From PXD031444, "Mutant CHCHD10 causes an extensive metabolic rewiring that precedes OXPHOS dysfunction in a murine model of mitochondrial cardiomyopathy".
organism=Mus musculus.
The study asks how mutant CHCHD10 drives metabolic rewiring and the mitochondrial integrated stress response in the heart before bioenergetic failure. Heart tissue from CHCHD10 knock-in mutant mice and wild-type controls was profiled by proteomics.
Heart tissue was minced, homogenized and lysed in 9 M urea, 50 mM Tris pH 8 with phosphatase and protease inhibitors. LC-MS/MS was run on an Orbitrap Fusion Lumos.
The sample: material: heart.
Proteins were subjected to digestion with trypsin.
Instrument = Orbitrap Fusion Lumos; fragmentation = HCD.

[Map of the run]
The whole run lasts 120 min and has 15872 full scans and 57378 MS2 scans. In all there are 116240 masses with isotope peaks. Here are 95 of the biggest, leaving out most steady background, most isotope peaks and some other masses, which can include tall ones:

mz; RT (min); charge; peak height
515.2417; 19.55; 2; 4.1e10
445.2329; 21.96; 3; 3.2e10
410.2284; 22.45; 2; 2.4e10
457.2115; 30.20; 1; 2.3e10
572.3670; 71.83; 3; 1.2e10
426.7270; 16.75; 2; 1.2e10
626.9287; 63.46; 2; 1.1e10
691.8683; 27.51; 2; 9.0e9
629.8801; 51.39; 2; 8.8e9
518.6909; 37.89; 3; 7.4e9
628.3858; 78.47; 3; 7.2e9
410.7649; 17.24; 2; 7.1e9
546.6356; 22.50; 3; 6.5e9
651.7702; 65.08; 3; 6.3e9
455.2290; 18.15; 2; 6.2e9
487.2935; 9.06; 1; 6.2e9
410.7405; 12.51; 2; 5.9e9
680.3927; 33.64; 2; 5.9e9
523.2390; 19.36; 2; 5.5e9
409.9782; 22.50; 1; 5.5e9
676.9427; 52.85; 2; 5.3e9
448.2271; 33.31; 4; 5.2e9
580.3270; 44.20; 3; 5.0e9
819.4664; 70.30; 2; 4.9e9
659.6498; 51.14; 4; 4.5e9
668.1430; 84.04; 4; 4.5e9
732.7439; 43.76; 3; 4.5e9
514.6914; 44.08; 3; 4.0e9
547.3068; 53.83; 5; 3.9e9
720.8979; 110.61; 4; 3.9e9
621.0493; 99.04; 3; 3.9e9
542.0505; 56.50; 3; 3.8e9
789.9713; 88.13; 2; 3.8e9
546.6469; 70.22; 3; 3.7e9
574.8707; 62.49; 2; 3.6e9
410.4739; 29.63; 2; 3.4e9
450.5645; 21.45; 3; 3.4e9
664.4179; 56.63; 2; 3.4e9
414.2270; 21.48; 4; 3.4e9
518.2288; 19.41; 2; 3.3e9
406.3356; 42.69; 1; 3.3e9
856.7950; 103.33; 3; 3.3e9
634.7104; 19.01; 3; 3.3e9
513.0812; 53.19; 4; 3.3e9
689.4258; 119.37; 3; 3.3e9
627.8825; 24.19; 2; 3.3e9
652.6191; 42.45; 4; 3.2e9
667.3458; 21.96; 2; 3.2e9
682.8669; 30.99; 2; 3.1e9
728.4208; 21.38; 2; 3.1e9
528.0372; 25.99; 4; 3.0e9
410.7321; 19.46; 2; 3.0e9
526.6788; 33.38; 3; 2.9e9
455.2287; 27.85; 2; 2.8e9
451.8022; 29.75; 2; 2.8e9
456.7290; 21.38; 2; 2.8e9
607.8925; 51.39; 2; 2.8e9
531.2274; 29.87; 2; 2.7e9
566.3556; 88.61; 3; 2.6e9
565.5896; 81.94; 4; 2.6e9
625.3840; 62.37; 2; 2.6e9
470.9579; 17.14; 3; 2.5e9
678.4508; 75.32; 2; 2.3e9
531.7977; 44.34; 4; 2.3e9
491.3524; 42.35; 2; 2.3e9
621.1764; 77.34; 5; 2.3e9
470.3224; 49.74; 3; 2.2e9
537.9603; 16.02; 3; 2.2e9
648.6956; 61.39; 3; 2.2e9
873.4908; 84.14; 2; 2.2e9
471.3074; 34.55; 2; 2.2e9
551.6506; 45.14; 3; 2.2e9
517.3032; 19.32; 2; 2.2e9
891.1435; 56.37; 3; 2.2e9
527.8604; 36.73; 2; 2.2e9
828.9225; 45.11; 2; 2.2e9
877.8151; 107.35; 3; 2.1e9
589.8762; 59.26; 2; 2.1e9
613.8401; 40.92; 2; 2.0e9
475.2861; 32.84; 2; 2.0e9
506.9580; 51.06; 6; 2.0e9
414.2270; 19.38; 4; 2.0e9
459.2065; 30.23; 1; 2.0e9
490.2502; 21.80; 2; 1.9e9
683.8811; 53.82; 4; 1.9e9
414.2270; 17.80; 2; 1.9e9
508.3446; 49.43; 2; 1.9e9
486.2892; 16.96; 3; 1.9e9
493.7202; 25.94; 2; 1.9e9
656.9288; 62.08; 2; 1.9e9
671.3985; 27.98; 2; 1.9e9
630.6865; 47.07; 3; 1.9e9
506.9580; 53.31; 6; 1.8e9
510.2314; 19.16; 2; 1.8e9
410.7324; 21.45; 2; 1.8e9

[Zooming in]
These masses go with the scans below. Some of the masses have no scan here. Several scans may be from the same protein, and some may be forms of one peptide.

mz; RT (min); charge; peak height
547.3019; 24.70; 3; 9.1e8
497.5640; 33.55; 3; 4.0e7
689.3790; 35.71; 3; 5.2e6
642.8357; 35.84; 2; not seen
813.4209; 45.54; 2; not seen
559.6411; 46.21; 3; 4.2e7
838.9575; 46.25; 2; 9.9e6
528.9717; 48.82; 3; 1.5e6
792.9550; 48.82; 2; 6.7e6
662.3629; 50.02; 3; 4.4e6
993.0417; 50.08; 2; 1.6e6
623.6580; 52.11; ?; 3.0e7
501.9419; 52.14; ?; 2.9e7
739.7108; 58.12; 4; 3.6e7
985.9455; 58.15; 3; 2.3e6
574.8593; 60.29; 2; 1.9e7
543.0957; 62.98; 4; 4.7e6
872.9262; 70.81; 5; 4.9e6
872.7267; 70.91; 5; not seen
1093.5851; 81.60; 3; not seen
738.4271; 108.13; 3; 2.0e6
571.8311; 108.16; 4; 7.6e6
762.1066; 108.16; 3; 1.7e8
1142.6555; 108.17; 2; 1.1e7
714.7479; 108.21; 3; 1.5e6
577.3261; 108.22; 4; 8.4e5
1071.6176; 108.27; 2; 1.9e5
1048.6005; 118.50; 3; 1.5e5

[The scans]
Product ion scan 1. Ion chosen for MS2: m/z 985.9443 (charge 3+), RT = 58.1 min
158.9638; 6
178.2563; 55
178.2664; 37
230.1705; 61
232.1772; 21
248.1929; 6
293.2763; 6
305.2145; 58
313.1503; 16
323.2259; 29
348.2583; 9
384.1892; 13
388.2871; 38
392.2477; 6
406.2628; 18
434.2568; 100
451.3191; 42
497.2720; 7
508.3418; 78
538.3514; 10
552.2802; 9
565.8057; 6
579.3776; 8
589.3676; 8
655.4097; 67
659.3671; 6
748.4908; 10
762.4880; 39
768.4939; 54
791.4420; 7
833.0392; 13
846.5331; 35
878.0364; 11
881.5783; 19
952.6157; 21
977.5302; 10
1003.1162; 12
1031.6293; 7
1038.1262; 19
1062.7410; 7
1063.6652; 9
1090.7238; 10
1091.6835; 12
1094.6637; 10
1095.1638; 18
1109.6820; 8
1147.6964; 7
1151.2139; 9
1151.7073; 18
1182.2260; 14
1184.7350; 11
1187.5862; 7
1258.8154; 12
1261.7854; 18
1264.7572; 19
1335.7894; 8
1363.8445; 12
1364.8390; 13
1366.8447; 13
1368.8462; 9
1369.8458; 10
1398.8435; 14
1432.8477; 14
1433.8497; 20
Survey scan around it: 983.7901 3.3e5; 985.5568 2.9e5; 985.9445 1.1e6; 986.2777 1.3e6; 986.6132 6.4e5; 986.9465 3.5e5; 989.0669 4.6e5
Putative peptide: [TMTpro]-EPQK[TMTpro]K[TMTpro]PAPSQALLFGK[TMTpro]
Probability correct: 0.99
Other possibilities: nothing close
Protein: Branched-chain-amino-acid aminotransferase, mitochondrial (Bcat2, O35855)
Assignments: 451.3191 = y1 | 508.3418 = y2 | 655.4097 = y3 | 768.4939 = y4 | 881.5783 = y5 | 952.6157 = y6 | 1264.7572 = y9 | 1335.7894 = y10 | 1432.8477 = y11 | 1261.7854 = y15²⁺ | 434.2568 = b1 | 659.3671 = b3 | 762.4880 = b5²⁺ | 846.5331 = b7²⁺ | 1038.1262 = b11²⁺ | 1094.6637 = b12²⁺ | 1151.2139 = b13²⁺ | 406.2628 = a1 | 313.1503 = int. PSQ | 384.1892 = int. APSQ | 497.2720 = int. PSQAL | 552.2802 = int. PAPSQA | 1090.7238 = int. PQK[TMTpro]K[TMTpro] | 1258.8154 = int. PQK[TMTpro]K[TMTpro]PA | 305.2145 = whole tag | 1095.1638 = b12²⁺ isotope | 1151.7073 = b13²⁺ isotope | 1433.8497 = y11 isotope

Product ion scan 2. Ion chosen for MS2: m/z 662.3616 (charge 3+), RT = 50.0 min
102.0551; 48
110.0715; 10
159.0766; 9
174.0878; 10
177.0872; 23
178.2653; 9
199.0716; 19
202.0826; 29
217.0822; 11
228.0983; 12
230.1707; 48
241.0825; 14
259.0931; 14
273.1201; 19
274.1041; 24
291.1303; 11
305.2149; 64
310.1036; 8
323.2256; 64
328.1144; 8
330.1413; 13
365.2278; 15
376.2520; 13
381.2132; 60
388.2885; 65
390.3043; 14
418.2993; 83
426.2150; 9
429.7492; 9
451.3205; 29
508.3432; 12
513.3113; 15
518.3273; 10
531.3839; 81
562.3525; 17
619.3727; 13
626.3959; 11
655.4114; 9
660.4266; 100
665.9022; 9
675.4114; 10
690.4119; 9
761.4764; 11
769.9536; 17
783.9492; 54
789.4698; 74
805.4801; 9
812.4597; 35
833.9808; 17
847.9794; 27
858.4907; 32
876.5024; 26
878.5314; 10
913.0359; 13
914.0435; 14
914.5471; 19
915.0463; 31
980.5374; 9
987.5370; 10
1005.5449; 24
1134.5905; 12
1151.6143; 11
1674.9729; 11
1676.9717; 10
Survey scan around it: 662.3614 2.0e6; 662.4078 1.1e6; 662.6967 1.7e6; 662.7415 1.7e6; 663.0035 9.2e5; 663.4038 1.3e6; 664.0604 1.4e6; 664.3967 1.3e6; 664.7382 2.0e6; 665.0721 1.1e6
Putative peptide: [TMTpro]-LLEESEEK[TMTpro]GANSA
Probability correct: 0.99
Other possibilities: nothing close
Protein: MCG1034862 (Pigbos1, A0A5F8MPY0)
Assignments: 177.0872 = y2 | 291.1303 = y3 | 980.5374 = y7 | 418.2993 = b1 | 531.3839 = b2 | 660.4266 = b3 | 789.4698 = b4 | 876.5024 = b5 | 1005.5449 = b6 | 1134.5905 = b7 | 783.9492 = b8²⁺ | 812.4597 = b9²⁺ | 847.9794 = b10²⁺ | 159.0766 = y2-H2O | 273.1201 = y3-H2O | 274.1041 = y3-NH3 | 858.4907 = b5-H2O | 987.5370 = b6-H2O | 390.3043 = a1 | 761.4764 = a4 | 174.0878 = int. NS-CO | 199.0716 = int. ES-H2O | 202.0826 = int. NS | 217.0822 = int. ES | 241.0825 = int. EE-H2O | 259.0931 = int. EE | 330.1413 = int. GANS | 562.3525 = int. EK[TMTpro] | 619.3727 = int. EK[TMTpro]G | 675.4114 = int. K[TMTpro]GAN | 690.4119 = int. EK[TMTpro]GA | 102.0551 = immonium E | 305.2149 = whole tag

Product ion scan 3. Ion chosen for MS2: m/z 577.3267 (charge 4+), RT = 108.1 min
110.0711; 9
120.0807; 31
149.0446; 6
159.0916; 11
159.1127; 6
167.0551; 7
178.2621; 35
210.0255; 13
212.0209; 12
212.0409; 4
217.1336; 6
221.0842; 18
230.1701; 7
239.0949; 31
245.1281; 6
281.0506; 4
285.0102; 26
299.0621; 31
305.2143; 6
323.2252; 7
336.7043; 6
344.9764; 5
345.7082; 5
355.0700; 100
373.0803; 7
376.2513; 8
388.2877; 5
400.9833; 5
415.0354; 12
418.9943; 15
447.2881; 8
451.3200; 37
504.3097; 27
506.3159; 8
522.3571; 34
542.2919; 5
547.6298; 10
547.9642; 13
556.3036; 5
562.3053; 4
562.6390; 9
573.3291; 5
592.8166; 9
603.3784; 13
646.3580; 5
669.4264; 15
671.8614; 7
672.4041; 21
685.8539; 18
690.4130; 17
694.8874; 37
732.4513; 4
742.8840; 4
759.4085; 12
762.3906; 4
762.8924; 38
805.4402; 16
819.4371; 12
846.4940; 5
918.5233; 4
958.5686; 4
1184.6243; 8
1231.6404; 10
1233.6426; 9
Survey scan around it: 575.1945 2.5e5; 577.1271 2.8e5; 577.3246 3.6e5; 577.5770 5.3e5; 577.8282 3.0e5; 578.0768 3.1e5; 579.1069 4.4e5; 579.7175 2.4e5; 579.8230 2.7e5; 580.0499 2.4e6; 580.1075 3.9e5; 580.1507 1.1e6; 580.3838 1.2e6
Putative peptide: unidentified

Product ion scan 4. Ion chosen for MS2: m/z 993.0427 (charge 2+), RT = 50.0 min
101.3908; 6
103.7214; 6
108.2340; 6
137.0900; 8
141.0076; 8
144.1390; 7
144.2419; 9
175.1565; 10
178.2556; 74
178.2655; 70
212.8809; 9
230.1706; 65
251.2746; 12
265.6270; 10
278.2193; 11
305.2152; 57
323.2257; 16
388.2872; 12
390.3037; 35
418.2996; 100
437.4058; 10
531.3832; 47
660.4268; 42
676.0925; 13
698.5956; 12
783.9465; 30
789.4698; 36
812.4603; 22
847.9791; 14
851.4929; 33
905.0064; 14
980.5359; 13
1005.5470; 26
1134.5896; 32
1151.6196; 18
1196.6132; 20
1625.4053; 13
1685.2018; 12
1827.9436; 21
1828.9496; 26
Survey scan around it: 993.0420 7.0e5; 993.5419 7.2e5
Same neutral mass as scan 2, at another charge and at about the same time. Shared peaks include scan 2's b3, b4, b6, b7, b8²⁺, b9²⁺, b10²⁺ and y7.
Putative peptide: [TMTpro]-LLEESEEK[TMTpro]GANSA
Probability correct: 0.99
Other possibilities: nothing close
Protein: MCG1034862 (Pigbos1, A0A5F8MPY0)
Assignments: 851.4929 = y6 | 980.5359 = y7 | 1196.6132 = y9 | 418.2996 = b1 | 531.3832 = b2 | 660.4268 = b3 | 789.4698 = b4 | 1005.5470 = b6 | 1134.5896 = b7 | 783.9465 = b8²⁺ | 812.4603 = b9²⁺ | 847.9791 = b10²⁺ | 905.0064 = b11²⁺ | 390.3037 = a1 | 305.2152 = whole tag

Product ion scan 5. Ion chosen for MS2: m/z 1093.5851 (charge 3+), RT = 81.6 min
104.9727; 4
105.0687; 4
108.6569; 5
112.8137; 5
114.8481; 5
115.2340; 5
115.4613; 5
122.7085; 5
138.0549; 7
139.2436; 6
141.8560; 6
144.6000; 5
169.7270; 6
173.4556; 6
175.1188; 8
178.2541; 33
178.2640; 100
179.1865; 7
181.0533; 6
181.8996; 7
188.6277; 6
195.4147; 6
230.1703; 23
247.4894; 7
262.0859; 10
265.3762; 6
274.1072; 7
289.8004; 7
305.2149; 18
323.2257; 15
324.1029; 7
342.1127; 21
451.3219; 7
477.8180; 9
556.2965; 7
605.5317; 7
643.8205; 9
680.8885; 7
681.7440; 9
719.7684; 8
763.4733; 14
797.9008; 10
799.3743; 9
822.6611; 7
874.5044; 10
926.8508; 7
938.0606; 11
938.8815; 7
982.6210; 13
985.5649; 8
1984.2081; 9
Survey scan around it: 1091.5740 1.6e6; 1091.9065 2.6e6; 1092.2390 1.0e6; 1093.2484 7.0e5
Putative peptide: none found

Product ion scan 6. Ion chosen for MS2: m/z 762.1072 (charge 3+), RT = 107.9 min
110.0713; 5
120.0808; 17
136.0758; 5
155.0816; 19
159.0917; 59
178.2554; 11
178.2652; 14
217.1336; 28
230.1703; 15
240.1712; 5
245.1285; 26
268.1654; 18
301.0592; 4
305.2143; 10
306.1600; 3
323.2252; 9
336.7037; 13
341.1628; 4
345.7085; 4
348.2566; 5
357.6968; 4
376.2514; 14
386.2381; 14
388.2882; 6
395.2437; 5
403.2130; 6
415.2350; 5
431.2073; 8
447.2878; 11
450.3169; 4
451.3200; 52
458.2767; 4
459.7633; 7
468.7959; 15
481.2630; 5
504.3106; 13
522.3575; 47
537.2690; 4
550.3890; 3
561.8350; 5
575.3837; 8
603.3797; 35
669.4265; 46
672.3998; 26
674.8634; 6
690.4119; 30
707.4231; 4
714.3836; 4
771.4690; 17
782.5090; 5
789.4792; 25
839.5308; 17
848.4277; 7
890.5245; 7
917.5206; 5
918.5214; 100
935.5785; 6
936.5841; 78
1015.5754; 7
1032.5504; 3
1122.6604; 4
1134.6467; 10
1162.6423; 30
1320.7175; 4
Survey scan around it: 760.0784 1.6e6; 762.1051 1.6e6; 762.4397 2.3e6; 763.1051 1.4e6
Putative peptide: [TMTpro]-AAGVSVEPFWPGLFAK[TMTpro]
Probability correct: 0.99
Other possibilities: nothing close
Protein: Large ribosomal subunit protein P1 (Rplp1, P47955)
Assignments: 451.3200 = y1 | 522.3575 = y2 | 669.4265 = y3 | 782.5090 = y4 | 839.5308 = y5 | 936.5841 = y6 | 468.7959 = y6²⁺ | 1122.6604 = y7 | 561.8350 = y7²⁺ | 376.2514 = b1 | 447.2878 = b2 | 504.3106 = b3 | 603.3797 = b4 | 690.4119 = b5 | 789.4792 = b6 | 918.5214 = b7 | 1015.5754 = b8 | 1162.6423 = b9 | 672.3998 = b5-H2O | 771.4690 = b6-H2O | 348.2566 = a1 | 575.3837 = a4 | 890.5245 = a7 | 1134.6467 = a9 | 155.0816 = int. PG | 217.1336 = int. PF-CO | 245.1285 = int. PF | 268.1654 = int. PGL | 341.1628 = int. WPG | 415.2350 = int. PGLF | 431.2073 = int. PFW | 120.0808 = immonium F | 159.0917 = immonium W | 305.2143 = whole tag

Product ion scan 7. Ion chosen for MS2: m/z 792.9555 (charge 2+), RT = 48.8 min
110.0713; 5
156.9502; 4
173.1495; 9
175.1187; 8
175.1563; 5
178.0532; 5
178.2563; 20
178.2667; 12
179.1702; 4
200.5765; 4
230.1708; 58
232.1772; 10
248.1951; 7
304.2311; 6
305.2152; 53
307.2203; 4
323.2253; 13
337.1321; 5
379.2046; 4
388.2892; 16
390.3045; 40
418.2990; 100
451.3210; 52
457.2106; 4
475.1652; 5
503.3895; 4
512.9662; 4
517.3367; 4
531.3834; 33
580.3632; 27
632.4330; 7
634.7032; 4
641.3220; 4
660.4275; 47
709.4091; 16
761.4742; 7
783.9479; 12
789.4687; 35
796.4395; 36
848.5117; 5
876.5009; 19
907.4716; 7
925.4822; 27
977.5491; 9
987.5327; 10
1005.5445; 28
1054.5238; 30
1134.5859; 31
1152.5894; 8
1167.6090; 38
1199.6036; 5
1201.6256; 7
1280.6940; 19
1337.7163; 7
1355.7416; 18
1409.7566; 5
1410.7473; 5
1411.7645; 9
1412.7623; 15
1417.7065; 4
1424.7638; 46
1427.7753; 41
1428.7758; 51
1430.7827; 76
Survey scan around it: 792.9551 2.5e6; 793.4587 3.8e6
Relative to scan 2, this peptide measures about 400.17 Da lighter. Shared peaks include scan 2's b1, b2, b3, b4, b5, b6 and b7. Moved by the same mass: scan 2's y7 to 580.3632 (y2 here).
Putative peptide: [TMTpro]-LLEESEEK[TMTpro]
Probability correct: 0.99
Other possibilities: nothing close
Protein: MCG1034862 (Pigbos1, A0A5F8MPY0)
Assignments: 451.3210 = y1 | 580.3632 = y2 | 709.4091 = y3 | 796.4395 = y4 | 925.4822 = y5 | 1054.5238 = y6 | 1167.6090 = y7 | 418.2990 = b1 | 531.3834 = b2 | 660.4275 = b3 | 789.4687 = b4 | 876.5009 = b5 | 1005.5445 = b6 | 1134.5859 = b7 | 907.4716 = y5-H2O | 987.5327 = b6-H2O | 390.3045 = a1 | 503.3895 = a2 | 632.4330 = a3 | 761.4742 = a4 | 848.5117 = a5 | 977.5491 = a6 | 783.9479 = precursor-H2O²⁺ | 475.1652 = int. EESE | 305.2152 = whole tag

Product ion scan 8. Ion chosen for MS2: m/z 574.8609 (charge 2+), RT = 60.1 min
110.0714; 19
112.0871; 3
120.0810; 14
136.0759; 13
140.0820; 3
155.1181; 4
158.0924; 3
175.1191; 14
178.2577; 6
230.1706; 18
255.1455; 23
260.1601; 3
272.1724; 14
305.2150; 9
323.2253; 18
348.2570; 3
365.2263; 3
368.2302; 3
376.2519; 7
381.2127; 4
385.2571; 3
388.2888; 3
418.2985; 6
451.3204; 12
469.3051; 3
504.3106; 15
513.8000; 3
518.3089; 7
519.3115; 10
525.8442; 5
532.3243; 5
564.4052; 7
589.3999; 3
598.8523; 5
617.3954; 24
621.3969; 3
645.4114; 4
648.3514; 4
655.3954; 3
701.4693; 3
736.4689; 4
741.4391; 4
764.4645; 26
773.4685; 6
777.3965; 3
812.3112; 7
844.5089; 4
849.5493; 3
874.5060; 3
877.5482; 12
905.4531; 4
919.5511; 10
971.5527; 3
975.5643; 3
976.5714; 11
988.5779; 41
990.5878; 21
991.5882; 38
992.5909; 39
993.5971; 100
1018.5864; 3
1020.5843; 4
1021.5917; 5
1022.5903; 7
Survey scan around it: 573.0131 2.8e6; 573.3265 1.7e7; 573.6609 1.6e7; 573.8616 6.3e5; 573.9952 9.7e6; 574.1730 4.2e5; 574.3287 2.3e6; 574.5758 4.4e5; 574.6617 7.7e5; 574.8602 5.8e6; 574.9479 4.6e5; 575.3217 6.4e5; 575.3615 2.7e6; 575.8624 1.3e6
Putative peptide: [TMTpro]-AQLFLPR
Probability correct: 0.99
Other possibilities: nothing close
Protein: Ecto-ADP-ribosyltransferase 3 (Art3, Q8R2G4)
Assignments: 175.1191 = y1 | 272.1724 = y2 | 385.2571 = y3 | 532.3243 = y4 | 645.4114 = y5 | 773.4685 = y6 | 376.2519 = b1 | 504.3106 = b2 | 617.3954 = b3 | 764.4645 = b4 | 877.5482 = b5 | 158.0924 = y1-NH3 | 255.1455 = y2-NH3 | 368.2302 = y3-NH3 | 348.2570 = a1 | 589.3999 = a3 | 736.4689 = a4 | 849.5493 = a5 | 112.0871 = immonium R-NH3 | 120.0810 = immonium F | 305.2150 = whole tag

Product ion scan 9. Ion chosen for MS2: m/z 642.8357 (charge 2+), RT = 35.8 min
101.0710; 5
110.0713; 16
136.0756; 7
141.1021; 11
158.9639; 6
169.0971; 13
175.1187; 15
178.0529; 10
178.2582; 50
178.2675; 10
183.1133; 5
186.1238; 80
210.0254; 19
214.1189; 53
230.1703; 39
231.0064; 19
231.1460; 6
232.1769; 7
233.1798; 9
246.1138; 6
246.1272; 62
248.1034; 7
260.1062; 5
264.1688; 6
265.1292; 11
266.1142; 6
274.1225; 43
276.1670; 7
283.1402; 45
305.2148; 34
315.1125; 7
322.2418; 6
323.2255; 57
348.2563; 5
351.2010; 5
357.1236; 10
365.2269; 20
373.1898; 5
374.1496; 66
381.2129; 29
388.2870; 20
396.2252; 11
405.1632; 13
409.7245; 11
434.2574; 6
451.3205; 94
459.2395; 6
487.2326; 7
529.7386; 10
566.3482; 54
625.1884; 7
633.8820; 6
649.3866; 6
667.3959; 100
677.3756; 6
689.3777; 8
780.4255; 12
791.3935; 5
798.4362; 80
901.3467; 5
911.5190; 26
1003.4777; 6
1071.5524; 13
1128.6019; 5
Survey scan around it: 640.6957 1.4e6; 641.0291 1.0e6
Putative peptide: NVC[Carbamidomethyl]LMTDK[TMTpro]
Probability correct: 0.99
Other possibilities: nothing close
Protein: Hydroxyacid-oxoacid transhydrogenase, mitochondrial (Adhfe1, Q8R0N6)
Assignments: 451.3205 = y1 | 566.3482 = y2 | 667.3959 = y3 | 798.4362 = y4 | 911.5190 = y5 | 1071.5524 = y6 | 214.1189 = b2 | 374.1496 = b3 | 487.2326 = b4 | 649.3866 = y3-H2O | 780.4255 = y4-H2O | 357.1236 = b3-NH3 | 186.1238 = a2 | 459.2395 = a4 | 246.1272 = int. C[Carbamidomethyl]L-CO | 260.1062 = int. VC[Carbamidomethyl] | 274.1225 = int. C[Carbamidomethyl]L | 373.1898 = int. VC[Carbamidomethyl]L | 405.1632 = int. C[Carbamidomethyl]LM | 305.2148 = whole tag

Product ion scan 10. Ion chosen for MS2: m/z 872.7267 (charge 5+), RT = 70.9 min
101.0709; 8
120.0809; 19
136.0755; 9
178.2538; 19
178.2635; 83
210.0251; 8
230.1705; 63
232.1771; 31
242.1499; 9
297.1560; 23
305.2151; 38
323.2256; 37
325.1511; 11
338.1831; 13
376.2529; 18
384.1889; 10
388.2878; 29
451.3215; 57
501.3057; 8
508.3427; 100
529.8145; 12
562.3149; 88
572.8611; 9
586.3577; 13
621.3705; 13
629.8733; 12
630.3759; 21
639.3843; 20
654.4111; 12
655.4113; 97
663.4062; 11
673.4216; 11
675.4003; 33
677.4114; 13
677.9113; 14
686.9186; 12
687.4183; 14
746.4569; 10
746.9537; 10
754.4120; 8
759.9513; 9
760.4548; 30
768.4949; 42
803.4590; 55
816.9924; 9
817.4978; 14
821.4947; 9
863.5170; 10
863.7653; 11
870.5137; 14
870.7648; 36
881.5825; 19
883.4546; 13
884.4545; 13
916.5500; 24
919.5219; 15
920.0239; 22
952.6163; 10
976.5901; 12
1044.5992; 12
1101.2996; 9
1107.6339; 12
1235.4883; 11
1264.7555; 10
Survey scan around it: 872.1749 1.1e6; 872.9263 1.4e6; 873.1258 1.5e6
Relative to scan 1, this peptide measures about 1403.79 Da heavier. The peaks in common include scan 1's y1, y2, y3, y4, y5, y6 and y9.
Putative peptide: [TMTpro]-AADLQIQMTK[TMTpro]EPQK[TMTpro]K[TMTpro]PAPSQALLFGK[TMTpro]
Probability correct: 0.99
Other possibilities: nothing close
Protein: Branched-chain-amino-acid aminotransferase, mitochondrial (Bcat2, O35855)
Assignments: 451.3215 = y1 | 508.3427 = y2 | 655.4113 = y3 | 768.4949 = y4 | 881.5825 = y5 | 952.6163 = y6 | 1264.7555 = y9 | 376.2529 = b1 | 562.3149 = b3 | 675.4003 = b4 | 803.4590 = b5 | 916.5500 = b6 | 1044.5992 = b7 | 919.5219 = b11²⁺ | 976.5901 = b15³⁺ | 242.1499 = int. LQ | 384.1889 = int. APSQ | 760.4548 = int. TK[TMTpro]EP | 101.0709 = immonium Q | 120.0809 = immonium F | 305.2151 = whole tag | 920.0239 = b11²⁺ isotope

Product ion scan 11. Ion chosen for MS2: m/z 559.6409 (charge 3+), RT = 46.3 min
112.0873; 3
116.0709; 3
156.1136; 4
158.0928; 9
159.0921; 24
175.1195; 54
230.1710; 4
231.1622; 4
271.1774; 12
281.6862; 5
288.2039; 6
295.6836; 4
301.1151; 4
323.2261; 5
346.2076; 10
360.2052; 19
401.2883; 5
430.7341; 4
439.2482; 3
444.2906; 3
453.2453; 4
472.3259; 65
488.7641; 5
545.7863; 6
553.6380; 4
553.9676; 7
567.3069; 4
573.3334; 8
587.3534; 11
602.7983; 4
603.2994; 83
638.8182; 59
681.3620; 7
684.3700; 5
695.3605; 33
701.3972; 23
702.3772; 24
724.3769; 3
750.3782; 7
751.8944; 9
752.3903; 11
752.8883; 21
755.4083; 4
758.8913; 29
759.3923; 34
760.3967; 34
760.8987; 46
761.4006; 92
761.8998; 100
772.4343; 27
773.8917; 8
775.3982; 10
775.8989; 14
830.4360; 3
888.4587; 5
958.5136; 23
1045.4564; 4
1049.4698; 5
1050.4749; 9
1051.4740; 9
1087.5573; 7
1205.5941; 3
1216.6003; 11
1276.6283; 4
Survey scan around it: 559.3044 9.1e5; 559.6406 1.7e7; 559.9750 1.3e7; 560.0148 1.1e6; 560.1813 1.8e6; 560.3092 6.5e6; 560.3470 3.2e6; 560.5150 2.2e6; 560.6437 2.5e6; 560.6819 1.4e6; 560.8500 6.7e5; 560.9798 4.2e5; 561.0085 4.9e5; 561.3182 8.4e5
Putative peptide: [TMTpro]-REEWANDALLR
Probability correct: 0.99
Other possibilities: nothing close
Protein: Ecto-ADP-ribosyltransferase 3 (Art3, Q8R2G4)
Assignments: 175.1195 = y1 | 288.2039 = y2 | 401.2883 = y3 | 472.3259 = y4 | 587.3534 = y5 | 701.3972 = y6 | 772.4343 = y7 | 958.5136 = y8 | 1087.5573 = y9 | 1216.6003 = y10 | 231.1622 = b1²⁺ | 295.6836 = b2²⁺ | 360.2052 = b3²⁺ | 453.2453 = b4²⁺ | 488.7641 = b5²⁺ | 545.7863 = b6²⁺ | 1205.5941 = b7 | 603.2994 = b7²⁺ | 1276.6283 = b8 | 638.8182 = b8²⁺ | 695.3605 = b9²⁺ | 158.0928 = y1-NH3 | 271.1774 = y2-NH3 | 684.3700 = y6-NH3 | 755.4083 = y7-NH3 | 573.3334 = b2-NH3 | 702.3772 = b3-NH3 | 888.4587 = b4-NH3 | 553.6380 = precursor-H2O³⁺ | 553.9676 = precursor-NH3³⁺ | 301.1151 = int. AND | 112.0873 = immonium R-NH3 | 159.0921 = immonium W

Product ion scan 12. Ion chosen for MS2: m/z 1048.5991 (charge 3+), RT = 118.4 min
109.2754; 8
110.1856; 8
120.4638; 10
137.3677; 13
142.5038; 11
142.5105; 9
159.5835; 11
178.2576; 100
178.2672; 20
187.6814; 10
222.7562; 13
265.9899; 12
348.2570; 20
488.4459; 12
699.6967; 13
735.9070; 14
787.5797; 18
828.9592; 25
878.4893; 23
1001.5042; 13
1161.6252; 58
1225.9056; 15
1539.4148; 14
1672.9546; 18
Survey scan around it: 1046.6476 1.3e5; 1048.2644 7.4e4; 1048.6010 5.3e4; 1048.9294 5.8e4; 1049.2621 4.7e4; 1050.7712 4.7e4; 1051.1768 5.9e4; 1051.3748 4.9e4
Putative peptide: [TMTpro]-FLNK[TMTpro]EDDSVVLIPLSEVFQVSR picked at isotope +1
Probability correct: 0.60
Other possibilities: other (0.40)
Protein: Ecto-ADP-ribosyltransferase 3 (Art3, Q8R2G4), if the peptide is right
Assignments: 1161.6252 = y10 | 1672.9546 = y15 | 735.9070 = b7²⁺ | 828.9592 = b9²⁺ | 878.4893 = b10²⁺

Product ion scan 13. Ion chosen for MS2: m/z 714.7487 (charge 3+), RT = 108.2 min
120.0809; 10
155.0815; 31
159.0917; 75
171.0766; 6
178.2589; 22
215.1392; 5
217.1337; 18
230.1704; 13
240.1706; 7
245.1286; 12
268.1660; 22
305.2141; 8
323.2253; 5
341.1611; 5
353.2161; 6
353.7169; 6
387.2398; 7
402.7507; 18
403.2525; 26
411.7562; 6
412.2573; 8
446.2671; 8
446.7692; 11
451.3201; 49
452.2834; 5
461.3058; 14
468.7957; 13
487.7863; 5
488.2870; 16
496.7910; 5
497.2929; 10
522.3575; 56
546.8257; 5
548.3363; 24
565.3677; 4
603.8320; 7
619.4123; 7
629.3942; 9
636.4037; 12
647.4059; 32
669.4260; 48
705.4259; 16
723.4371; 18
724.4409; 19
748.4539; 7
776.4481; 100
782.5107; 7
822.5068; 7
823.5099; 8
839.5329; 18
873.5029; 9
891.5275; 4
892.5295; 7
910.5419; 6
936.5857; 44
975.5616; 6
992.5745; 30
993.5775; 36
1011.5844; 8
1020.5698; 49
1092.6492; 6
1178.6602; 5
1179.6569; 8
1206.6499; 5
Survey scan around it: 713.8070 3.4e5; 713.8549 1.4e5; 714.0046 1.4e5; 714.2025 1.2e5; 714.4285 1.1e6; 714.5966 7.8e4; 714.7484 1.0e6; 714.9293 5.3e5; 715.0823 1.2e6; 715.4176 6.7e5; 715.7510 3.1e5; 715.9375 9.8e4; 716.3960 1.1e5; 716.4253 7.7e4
Relative to scan 6, this peptide measures about 142.08 Da lighter. The peaks in common include scan 6's y1, y2, y3, y4, y5, y6 and y6²⁺. Shifted by that mass: scan 6's b4 to 461.3058 (b2 here), b5 to 548.3363 (b3 here), b6 to 647.4059 (b4 here), b7 to 776.4481 (b5 here), b8 to 873.5029 (b6 here).
Putative peptide: [TMTpro]-GVSVEPFWPGLFAK[TMTpro]
Probability correct: 0.99
Other possibilities: nothing close
Protein: Large ribosomal subunit protein P1 (Rplp1, P47955)
Assignments: 451.3201 = y1 | 522.3575 = y2 | 669.4260 = y3 | 782.5107 = y4 | 839.5329 = y5 | 936.5857 = y6 | 468.7957 = y6²⁺ | 461.3058 = b2 | 548.3363 = b3 | 647.4059 = b4 | 776.4481 = b5 | 873.5029 = b6 | 1020.5698 = b7 | 1206.6499 = b8 | 822.5068 = y5-NH3 | 411.7562 = y5-NH3²⁺ | 629.3942 = b4-H2O | 619.4123 = a4 | 748.4539 = a5 | 992.5745 = a7 | 1178.6602 = a8 | 155.0815 = int. PG | 217.1337 = int. PF-CO | 245.1286 = int. PF | 268.1660 = int. PGL | 341.1611 = int. WPG | 120.0809 = immonium F | 159.0917 = immonium W | 305.2141 = whole tag | 993.5775 = a7 isotope

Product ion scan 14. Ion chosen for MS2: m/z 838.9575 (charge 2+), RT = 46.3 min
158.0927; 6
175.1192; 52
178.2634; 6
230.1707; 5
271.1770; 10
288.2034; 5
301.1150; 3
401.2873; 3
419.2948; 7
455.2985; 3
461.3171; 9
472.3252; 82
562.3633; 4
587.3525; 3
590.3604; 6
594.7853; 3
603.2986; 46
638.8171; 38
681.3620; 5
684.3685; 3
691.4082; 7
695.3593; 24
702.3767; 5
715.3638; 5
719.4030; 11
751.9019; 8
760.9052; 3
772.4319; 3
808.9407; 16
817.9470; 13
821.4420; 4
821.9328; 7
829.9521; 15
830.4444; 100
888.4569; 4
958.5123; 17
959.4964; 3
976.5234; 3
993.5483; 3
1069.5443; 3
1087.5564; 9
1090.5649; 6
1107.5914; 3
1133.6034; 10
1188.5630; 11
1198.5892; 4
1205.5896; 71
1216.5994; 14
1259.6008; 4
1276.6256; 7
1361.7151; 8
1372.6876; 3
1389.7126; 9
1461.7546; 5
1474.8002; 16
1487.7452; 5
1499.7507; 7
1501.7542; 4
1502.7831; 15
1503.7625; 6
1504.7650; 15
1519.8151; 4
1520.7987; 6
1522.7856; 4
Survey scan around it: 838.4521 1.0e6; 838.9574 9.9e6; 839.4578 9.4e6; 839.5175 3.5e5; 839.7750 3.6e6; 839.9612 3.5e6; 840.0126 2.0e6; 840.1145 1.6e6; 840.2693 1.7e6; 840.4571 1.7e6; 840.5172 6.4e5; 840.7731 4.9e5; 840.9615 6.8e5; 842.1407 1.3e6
Same neutral mass as scan 11, at another charge and at about the same time. The peaks in common include scan 11's y2, y3, y4, y5, y7, y8, y9 and y10.
Putative peptide: [TMTpro]-REEWANDALLR
Probability correct: 0.99
Other possibilities: nothing close
Protein: Ecto-ADP-ribosyltransferase 3 (Art3, Q8R2G4)
Assignments: 175.1192 = y1 | 288.2034 = y2 | 401.2873 = y3 | 472.3252 = y4 | 587.3525 = y5 | 772.4319 = y7 | 958.5123 = y8 | 1087.5564 = y9 | 1216.5994 = y10 | 461.3171 = b1 | 590.3604 = b2 | 719.4030 = b3 | 976.5234 = b5 | 1090.5649 = b6 | 1205.5896 = b7 | 603.2986 = b7²⁺ | 1276.6256 = b8 | 638.8171 = b8²⁺ | 1389.7126 = b9 | 695.3593 = b9²⁺ | 1502.7831 = b10 | 751.9019 = b10²⁺ | 158.0927 = y1-NH3 | 271.1770 = y2-NH3 | 455.2985 = y4-NH3 | 684.3685 = y6-NH3 | 1069.5443 = y9-H2O | 1198.5892 = y10-H2O | 702.3767 = b3-NH3 | 888.4569 = b4-NH3 | 959.4964 = b5-NH3 | 1188.5630 = b7-NH3 | 594.7853 = b7-NH3²⁺ | 1259.6008 = b8-NH3 | 1372.6876 = b9-NH3 | 562.3633 = a2 | 691.4082 = a3 | 1361.7151 = a9 | 1474.8002 = a10 | 829.9521 = precursor-H2O²⁺ | 830.4444 = precursor-NH3²⁺ | 301.1150 = int. AND

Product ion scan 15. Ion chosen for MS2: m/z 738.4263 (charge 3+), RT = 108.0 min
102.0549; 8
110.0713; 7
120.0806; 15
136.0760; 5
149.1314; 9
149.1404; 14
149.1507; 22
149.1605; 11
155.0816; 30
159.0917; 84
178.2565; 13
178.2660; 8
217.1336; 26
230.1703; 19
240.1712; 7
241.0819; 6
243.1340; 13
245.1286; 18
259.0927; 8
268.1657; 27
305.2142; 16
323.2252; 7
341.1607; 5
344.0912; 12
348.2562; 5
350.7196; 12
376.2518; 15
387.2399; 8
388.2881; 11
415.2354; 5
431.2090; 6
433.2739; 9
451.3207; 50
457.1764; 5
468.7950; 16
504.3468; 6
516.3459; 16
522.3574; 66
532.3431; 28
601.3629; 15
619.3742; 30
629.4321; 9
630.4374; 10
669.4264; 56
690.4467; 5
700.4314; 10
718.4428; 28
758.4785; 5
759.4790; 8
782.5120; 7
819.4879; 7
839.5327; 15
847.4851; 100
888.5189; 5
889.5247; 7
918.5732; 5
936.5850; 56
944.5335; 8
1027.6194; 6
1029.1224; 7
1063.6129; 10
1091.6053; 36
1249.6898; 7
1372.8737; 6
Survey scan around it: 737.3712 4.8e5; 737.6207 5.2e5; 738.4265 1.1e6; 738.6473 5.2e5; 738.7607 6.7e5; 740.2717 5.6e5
Compared with scan 13, the neutral mass is about 71.03 Da heavier. Shared peaks include that scan's y1, y2, y3, y4, y5, y6 and y6²⁺. Shifted by that mass: that scan's b2 to 532.3431 (b3 here), b3 to 619.3742 (b4 here), b4 to 718.4428 (b5 here), b5 to 847.4851 (b6 here), b6 to 944.5335 (b7 here).
Putative peptide: [TMTpro]-AGVSVEPFWPGLFAK[TMTpro]
Probability correct: 0.99
Other possibilities: nothing close
Protein: Large ribosomal subunit protein P1 (Rplp1, P47955)
Assignments: 451.3207 = y1 | 522.3574 = y2 | 669.4264 = y3 | 782.5120 = y4 | 839.5327 = y5 | 936.5850 = y6 | 468.7950 = y6²⁺ | 376.2518 = b1 | 433.2739 = b2 | 532.3431 = b3 | 619.3742 = b4 | 718.4428 = b5 | 847.4851 = b6 | 944.5335 = b7 | 1091.6053 = b8 | 601.3629 = b4-H2O | 700.4314 = b5-H2O | 348.2562 = a1 | 504.3468 = a3 | 690.4467 = a5 | 819.4879 = a6 | 1063.6129 = a8 | 155.0816 = int. PG | 217.1336 = int. PF-CO | 245.1286 = int. PF | 268.1657 = int. PGL | 341.1607 = int. WPG | 415.2354 = int. PGLF | 431.2090 = int. PFW | 102.0549 = immonium E | 120.0806 = immonium F | 159.0917 = immonium W | 305.2142 = whole tag

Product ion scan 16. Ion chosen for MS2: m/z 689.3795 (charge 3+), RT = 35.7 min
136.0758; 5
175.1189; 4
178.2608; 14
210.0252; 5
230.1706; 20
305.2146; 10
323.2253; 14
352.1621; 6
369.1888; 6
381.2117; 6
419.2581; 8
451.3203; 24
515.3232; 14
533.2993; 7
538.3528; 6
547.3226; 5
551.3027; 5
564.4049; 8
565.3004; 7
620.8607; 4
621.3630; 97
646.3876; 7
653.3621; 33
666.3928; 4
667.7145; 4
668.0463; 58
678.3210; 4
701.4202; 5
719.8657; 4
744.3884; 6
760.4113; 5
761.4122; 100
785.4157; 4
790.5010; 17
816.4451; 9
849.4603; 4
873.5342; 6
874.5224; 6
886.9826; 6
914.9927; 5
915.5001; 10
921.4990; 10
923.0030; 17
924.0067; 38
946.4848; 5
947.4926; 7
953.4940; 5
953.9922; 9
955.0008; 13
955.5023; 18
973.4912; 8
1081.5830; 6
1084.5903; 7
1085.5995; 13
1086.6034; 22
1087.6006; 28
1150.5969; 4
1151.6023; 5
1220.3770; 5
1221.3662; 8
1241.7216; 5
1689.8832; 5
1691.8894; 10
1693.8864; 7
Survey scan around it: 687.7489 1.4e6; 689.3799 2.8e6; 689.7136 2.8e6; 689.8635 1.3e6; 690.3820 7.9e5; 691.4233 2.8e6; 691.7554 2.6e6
Putative peptide: [TMTpro]-NNLDPDRM[Oxidation]PEIK[TMTpro]
Probability correct: 0.99
Other possibilities: nothing close
Protein: Ecto-ADP-ribosyltransferase 3 (Art3, Q8R2G4)
Assignments: 451.3203 = y1 | 564.4049 = y2 | 790.5010 = y4 | 547.3226 = y6²⁺ | 653.3621 = y8²⁺ | 419.2581 = b1 | 533.2993 = b2 | 646.3876 = b3 | 761.4122 = b4 | 973.4912 = b6 | 565.3004 = b7²⁺ | 873.5342 = y5-CH4SO | 515.3232 = y6-CH4SO²⁺ | 1241.7216 = y8-CH4SO | 621.3630 = y8-CH4SO²⁺ | 744.3884 = b4-NH3 | 668.0463 = precursor-CH4SO³⁺ | 369.1888 = int. PDR | 305.2146 = whole tag

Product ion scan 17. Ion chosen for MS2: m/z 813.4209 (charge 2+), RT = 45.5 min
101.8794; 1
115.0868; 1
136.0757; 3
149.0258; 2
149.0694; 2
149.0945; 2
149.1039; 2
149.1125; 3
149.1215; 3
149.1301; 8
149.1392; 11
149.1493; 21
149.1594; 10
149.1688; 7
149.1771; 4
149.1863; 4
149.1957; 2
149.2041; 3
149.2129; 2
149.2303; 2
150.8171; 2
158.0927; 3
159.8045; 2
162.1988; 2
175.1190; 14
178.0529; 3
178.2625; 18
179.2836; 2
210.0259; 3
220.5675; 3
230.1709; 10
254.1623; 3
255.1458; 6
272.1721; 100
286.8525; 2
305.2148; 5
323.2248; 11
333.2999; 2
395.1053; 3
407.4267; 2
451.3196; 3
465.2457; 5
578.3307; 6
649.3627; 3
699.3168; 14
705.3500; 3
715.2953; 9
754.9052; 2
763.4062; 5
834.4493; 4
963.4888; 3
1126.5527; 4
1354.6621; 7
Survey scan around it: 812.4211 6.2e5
Putative peptide: [TMTpro]-C[Carbamidomethyl]IANAEYIDPR
Probability correct: 0.99
Other possibilities: nothing close
Protein: Ecto-ADP-ribosyltransferase 3 (Art3, Q8R2G4)
Assignments: 175.1190 = y1 | 272.1721 = y2 | 465.2457 = b1 | 578.3307 = b2 | 649.3627 = b3 | 763.4062 = b4 | 834.4493 = b5 | 963.4888 = b6 | 1126.5527 = b7 | 1354.6621 = b9 | 158.0927 = y1-NH3 | 254.1623 = y2-H2O | 255.1458 = y2-NH3 | 136.0757 = immonium Y | 305.2148 = whole tag

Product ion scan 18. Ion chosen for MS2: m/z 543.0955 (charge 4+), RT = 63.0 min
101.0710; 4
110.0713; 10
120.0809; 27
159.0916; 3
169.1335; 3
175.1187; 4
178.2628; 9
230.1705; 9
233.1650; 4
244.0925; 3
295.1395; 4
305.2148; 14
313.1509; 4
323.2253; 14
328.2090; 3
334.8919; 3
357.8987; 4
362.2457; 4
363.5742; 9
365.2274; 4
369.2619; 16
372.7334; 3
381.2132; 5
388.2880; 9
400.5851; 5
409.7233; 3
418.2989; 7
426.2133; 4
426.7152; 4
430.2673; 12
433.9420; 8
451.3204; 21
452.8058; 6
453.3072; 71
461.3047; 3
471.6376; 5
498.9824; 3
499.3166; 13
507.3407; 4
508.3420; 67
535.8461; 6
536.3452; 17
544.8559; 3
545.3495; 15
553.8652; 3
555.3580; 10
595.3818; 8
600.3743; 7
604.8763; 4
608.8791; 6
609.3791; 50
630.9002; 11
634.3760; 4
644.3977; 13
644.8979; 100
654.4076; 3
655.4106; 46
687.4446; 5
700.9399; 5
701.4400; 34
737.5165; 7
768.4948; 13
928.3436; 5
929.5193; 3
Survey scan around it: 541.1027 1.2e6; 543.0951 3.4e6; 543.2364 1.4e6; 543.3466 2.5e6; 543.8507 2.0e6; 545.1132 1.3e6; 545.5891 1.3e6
Against scan 1, the neutral mass is about 786.46 Da lighter. Shared peaks include scan 1's y1, y2, y3 and y4. Shifted by that mass, divided by the ion's charge: that scan's b5²⁺ to 369.2619 (b1²⁺ here), b7²⁺ to 453.3072 (b3²⁺ here), b11²⁺ to 644.8979 (b7²⁺ here), b12²⁺ to 701.4400 (b8²⁺ here).
Putative peptide: [TMTpro]-K[TMTpro]PAPSQALLFGK[TMTpro]
Probability correct: 0.99
Other possibilities: nothing close
Protein: Branched-chain-amino-acid aminotransferase, mitochondrial (Bcat2, O35855)
Assignments: 451.3204 = y1 | 508.3420 = y2 | 655.4106 = y3 | 328.2090 = y3²⁺ | 768.4948 = y4 | 737.5165 = b1 | 369.2619 = b1²⁺ | 453.3072 = b3²⁺ | 545.3495 = b5²⁺ | 609.3791 = b6²⁺ | 644.8979 = b7²⁺ | 701.4400 = b8²⁺ | 536.3452 = b5-H2O²⁺ | 600.3743 = b6-H2O²⁺ | 295.1395 = int. PSQ-H2O | 313.1509 = int. PSQ | 101.0710 = immonium Q | 120.0809 = immonium F | 305.2148 = whole tag

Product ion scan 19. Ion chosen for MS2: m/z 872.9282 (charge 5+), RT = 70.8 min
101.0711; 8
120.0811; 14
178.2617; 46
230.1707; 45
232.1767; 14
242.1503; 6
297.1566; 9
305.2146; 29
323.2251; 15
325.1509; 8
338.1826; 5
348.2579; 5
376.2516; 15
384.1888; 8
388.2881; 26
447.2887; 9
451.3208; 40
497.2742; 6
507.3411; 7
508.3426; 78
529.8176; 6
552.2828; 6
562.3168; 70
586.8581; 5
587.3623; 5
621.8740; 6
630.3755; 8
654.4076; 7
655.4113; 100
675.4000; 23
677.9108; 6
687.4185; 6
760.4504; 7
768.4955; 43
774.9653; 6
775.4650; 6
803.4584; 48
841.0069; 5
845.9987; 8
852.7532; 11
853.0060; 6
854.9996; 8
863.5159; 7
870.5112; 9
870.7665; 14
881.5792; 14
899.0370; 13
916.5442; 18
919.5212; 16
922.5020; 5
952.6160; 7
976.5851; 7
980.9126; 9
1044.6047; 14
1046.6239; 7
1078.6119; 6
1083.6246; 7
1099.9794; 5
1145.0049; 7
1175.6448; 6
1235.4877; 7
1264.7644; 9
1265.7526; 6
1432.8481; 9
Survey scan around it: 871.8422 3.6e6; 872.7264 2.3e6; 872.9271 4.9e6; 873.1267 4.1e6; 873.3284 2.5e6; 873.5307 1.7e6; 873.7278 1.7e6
Putative peptide: [TMTpro]-AADLQIQMTK[TMTpro]EPQK[TMTpro]K[TMTpro]PAPSQALLFGK[TMTpro] picked at isotope +1
Probability correct: 0.98
Other possibilities: nothing close
Protein: Branched-chain-amino-acid aminotransferase, mitochondrial (Bcat2, O35855)
Assignments: 451.3208 = y1 | 508.3426 = y2 | 655.4113 = y3 | 768.4955 = y4 | 881.5792 = y5 | 952.6160 = y6 | 1264.7644 = y9 | 1432.8481 = y11 | 376.2516 = b1 | 447.2887 = b2 | 562.3168 = b3 | 675.4000 = b4 | 803.4584 = b5 | 916.5442 = b6 | 1044.6047 = b7 | 1175.6448 = b8 | 854.9996 = b10²⁺ | 919.5212 = b11²⁺ | 976.5851 = b15³⁺ | 845.9987 = b10-H2O²⁺ | 348.2579 = a1 | 775.4650 = a5 | 242.1503 = int. LQ | 384.1888 = int. APSQ | 497.2742 = int. PSQAL | 760.4504 = int. TK[TMTpro]EP | 101.0711 = immonium Q | 120.0811 = immonium F | 305.2146 = whole tag

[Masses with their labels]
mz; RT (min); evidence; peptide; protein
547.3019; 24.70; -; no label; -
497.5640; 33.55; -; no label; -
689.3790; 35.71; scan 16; [TMTpro]-NNLDPDRM[Oxidation]PEIK[TMTpro]; Art3
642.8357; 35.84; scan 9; NVC[Carbamidomethyl]LMTDK[TMTpro]; Adhfe1
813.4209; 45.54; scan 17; [TMTpro]-C[Carbamidomethyl]IANAEYIDPR; Art3
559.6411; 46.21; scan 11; [TMTpro]-REEWANDALLR; Art3
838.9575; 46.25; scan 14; [TMTpro]-REEWANDALLR; Art3
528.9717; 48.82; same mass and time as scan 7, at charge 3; [TMTpro]-LLEESEEK[TMTpro]; Pigbos1
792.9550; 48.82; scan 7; [TMTpro]-LLEESEEK[TMTpro]; Pigbos1
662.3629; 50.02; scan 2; [TMTpro]-LLEESEEK[TMTpro]GANSA; Pigbos1
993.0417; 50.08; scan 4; [TMTpro]-LLEESEEK[TMTpro]GANSA; Pigbos1
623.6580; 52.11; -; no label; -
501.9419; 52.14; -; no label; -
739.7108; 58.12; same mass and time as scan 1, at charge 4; [TMTpro]-EPQK[TMTpro]K[TMTpro]PAPSQALLFGK[TMTpro]; Bcat2
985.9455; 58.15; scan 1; [TMTpro]-EPQK[TMTpro]K[TMTpro]PAPSQALLFGK[TMTpro]; Bcat2
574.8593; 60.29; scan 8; [TMTpro]-AQLFLPR; Art3
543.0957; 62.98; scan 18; [TMTpro]-K[TMTpro]PAPSQALLFGK[TMTpro]; Bcat2
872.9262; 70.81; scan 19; [TMTpro]-AADLQIQMTK[TMTpro]EPQK[TMTpro]K[TMTpro]PAPSQALLFGK[TMTpro] picked at isotope +1; Bcat2
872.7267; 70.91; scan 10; [TMTpro]-AADLQIQMTK[TMTpro]EPQK[TMTpro]K[TMTpro]PAPSQALLFGK[TMTpro]; Bcat2
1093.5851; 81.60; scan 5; no label; -
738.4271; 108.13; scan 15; [TMTpro]-AGVSVEPFWPGLFAK[TMTpro]; Rplp1
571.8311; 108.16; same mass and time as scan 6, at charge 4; [TMTpro]-AAGVSVEPFWPGLFAK[TMTpro]; Rplp1
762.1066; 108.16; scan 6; [TMTpro]-AAGVSVEPFWPGLFAK[TMTpro]; Rplp1
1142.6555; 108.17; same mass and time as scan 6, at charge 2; [TMTpro]-AAGVSVEPFWPGLFAK[TMTpro]; Rplp1
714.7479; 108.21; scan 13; [TMTpro]-GVSVEPFWPGLFAK[TMTpro]; Rplp1
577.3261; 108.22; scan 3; no label; -
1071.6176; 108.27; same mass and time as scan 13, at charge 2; [TMTpro]-GVSVEPFWPGLFAK[TMTpro]; Rplp1
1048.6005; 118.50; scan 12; [TMTpro]-FLNK[TMTpro]EDDSVVLIPLSEVFQVSR picked at isotope +1 (uncertain); Art3, if the peptide is right

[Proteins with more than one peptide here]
- Scans 1, 10, 18 and 19: 3 peptides of Branched-chain-amino-acid aminotransferase, mitochondrial (Bcat2, O35855). These scans cover residues 34-59 of its 393 residues.
- Scans 2, 4 and 7: 2 peptides of MCG1034862 (Pigbos1, A0A5F8MPY0). These scans cover residues 45-57 of its 57 residues.
- Scans 6, 13 and 15: 3 peptides of Large ribosomal subunit protein P1 (Rplp1, P47955). These scans cover residues 34-49 of its 114 residues.
- Scans 8, 11, 14, 16 and 17: 4 peptides of Ecto-ADP-ribosyltransferase 3 (Art3, Q8R2G4). These scans cover residues 57-67, 82-88, 266-276 and 294-305 of its 371 residues. Scan 12 may belong here too.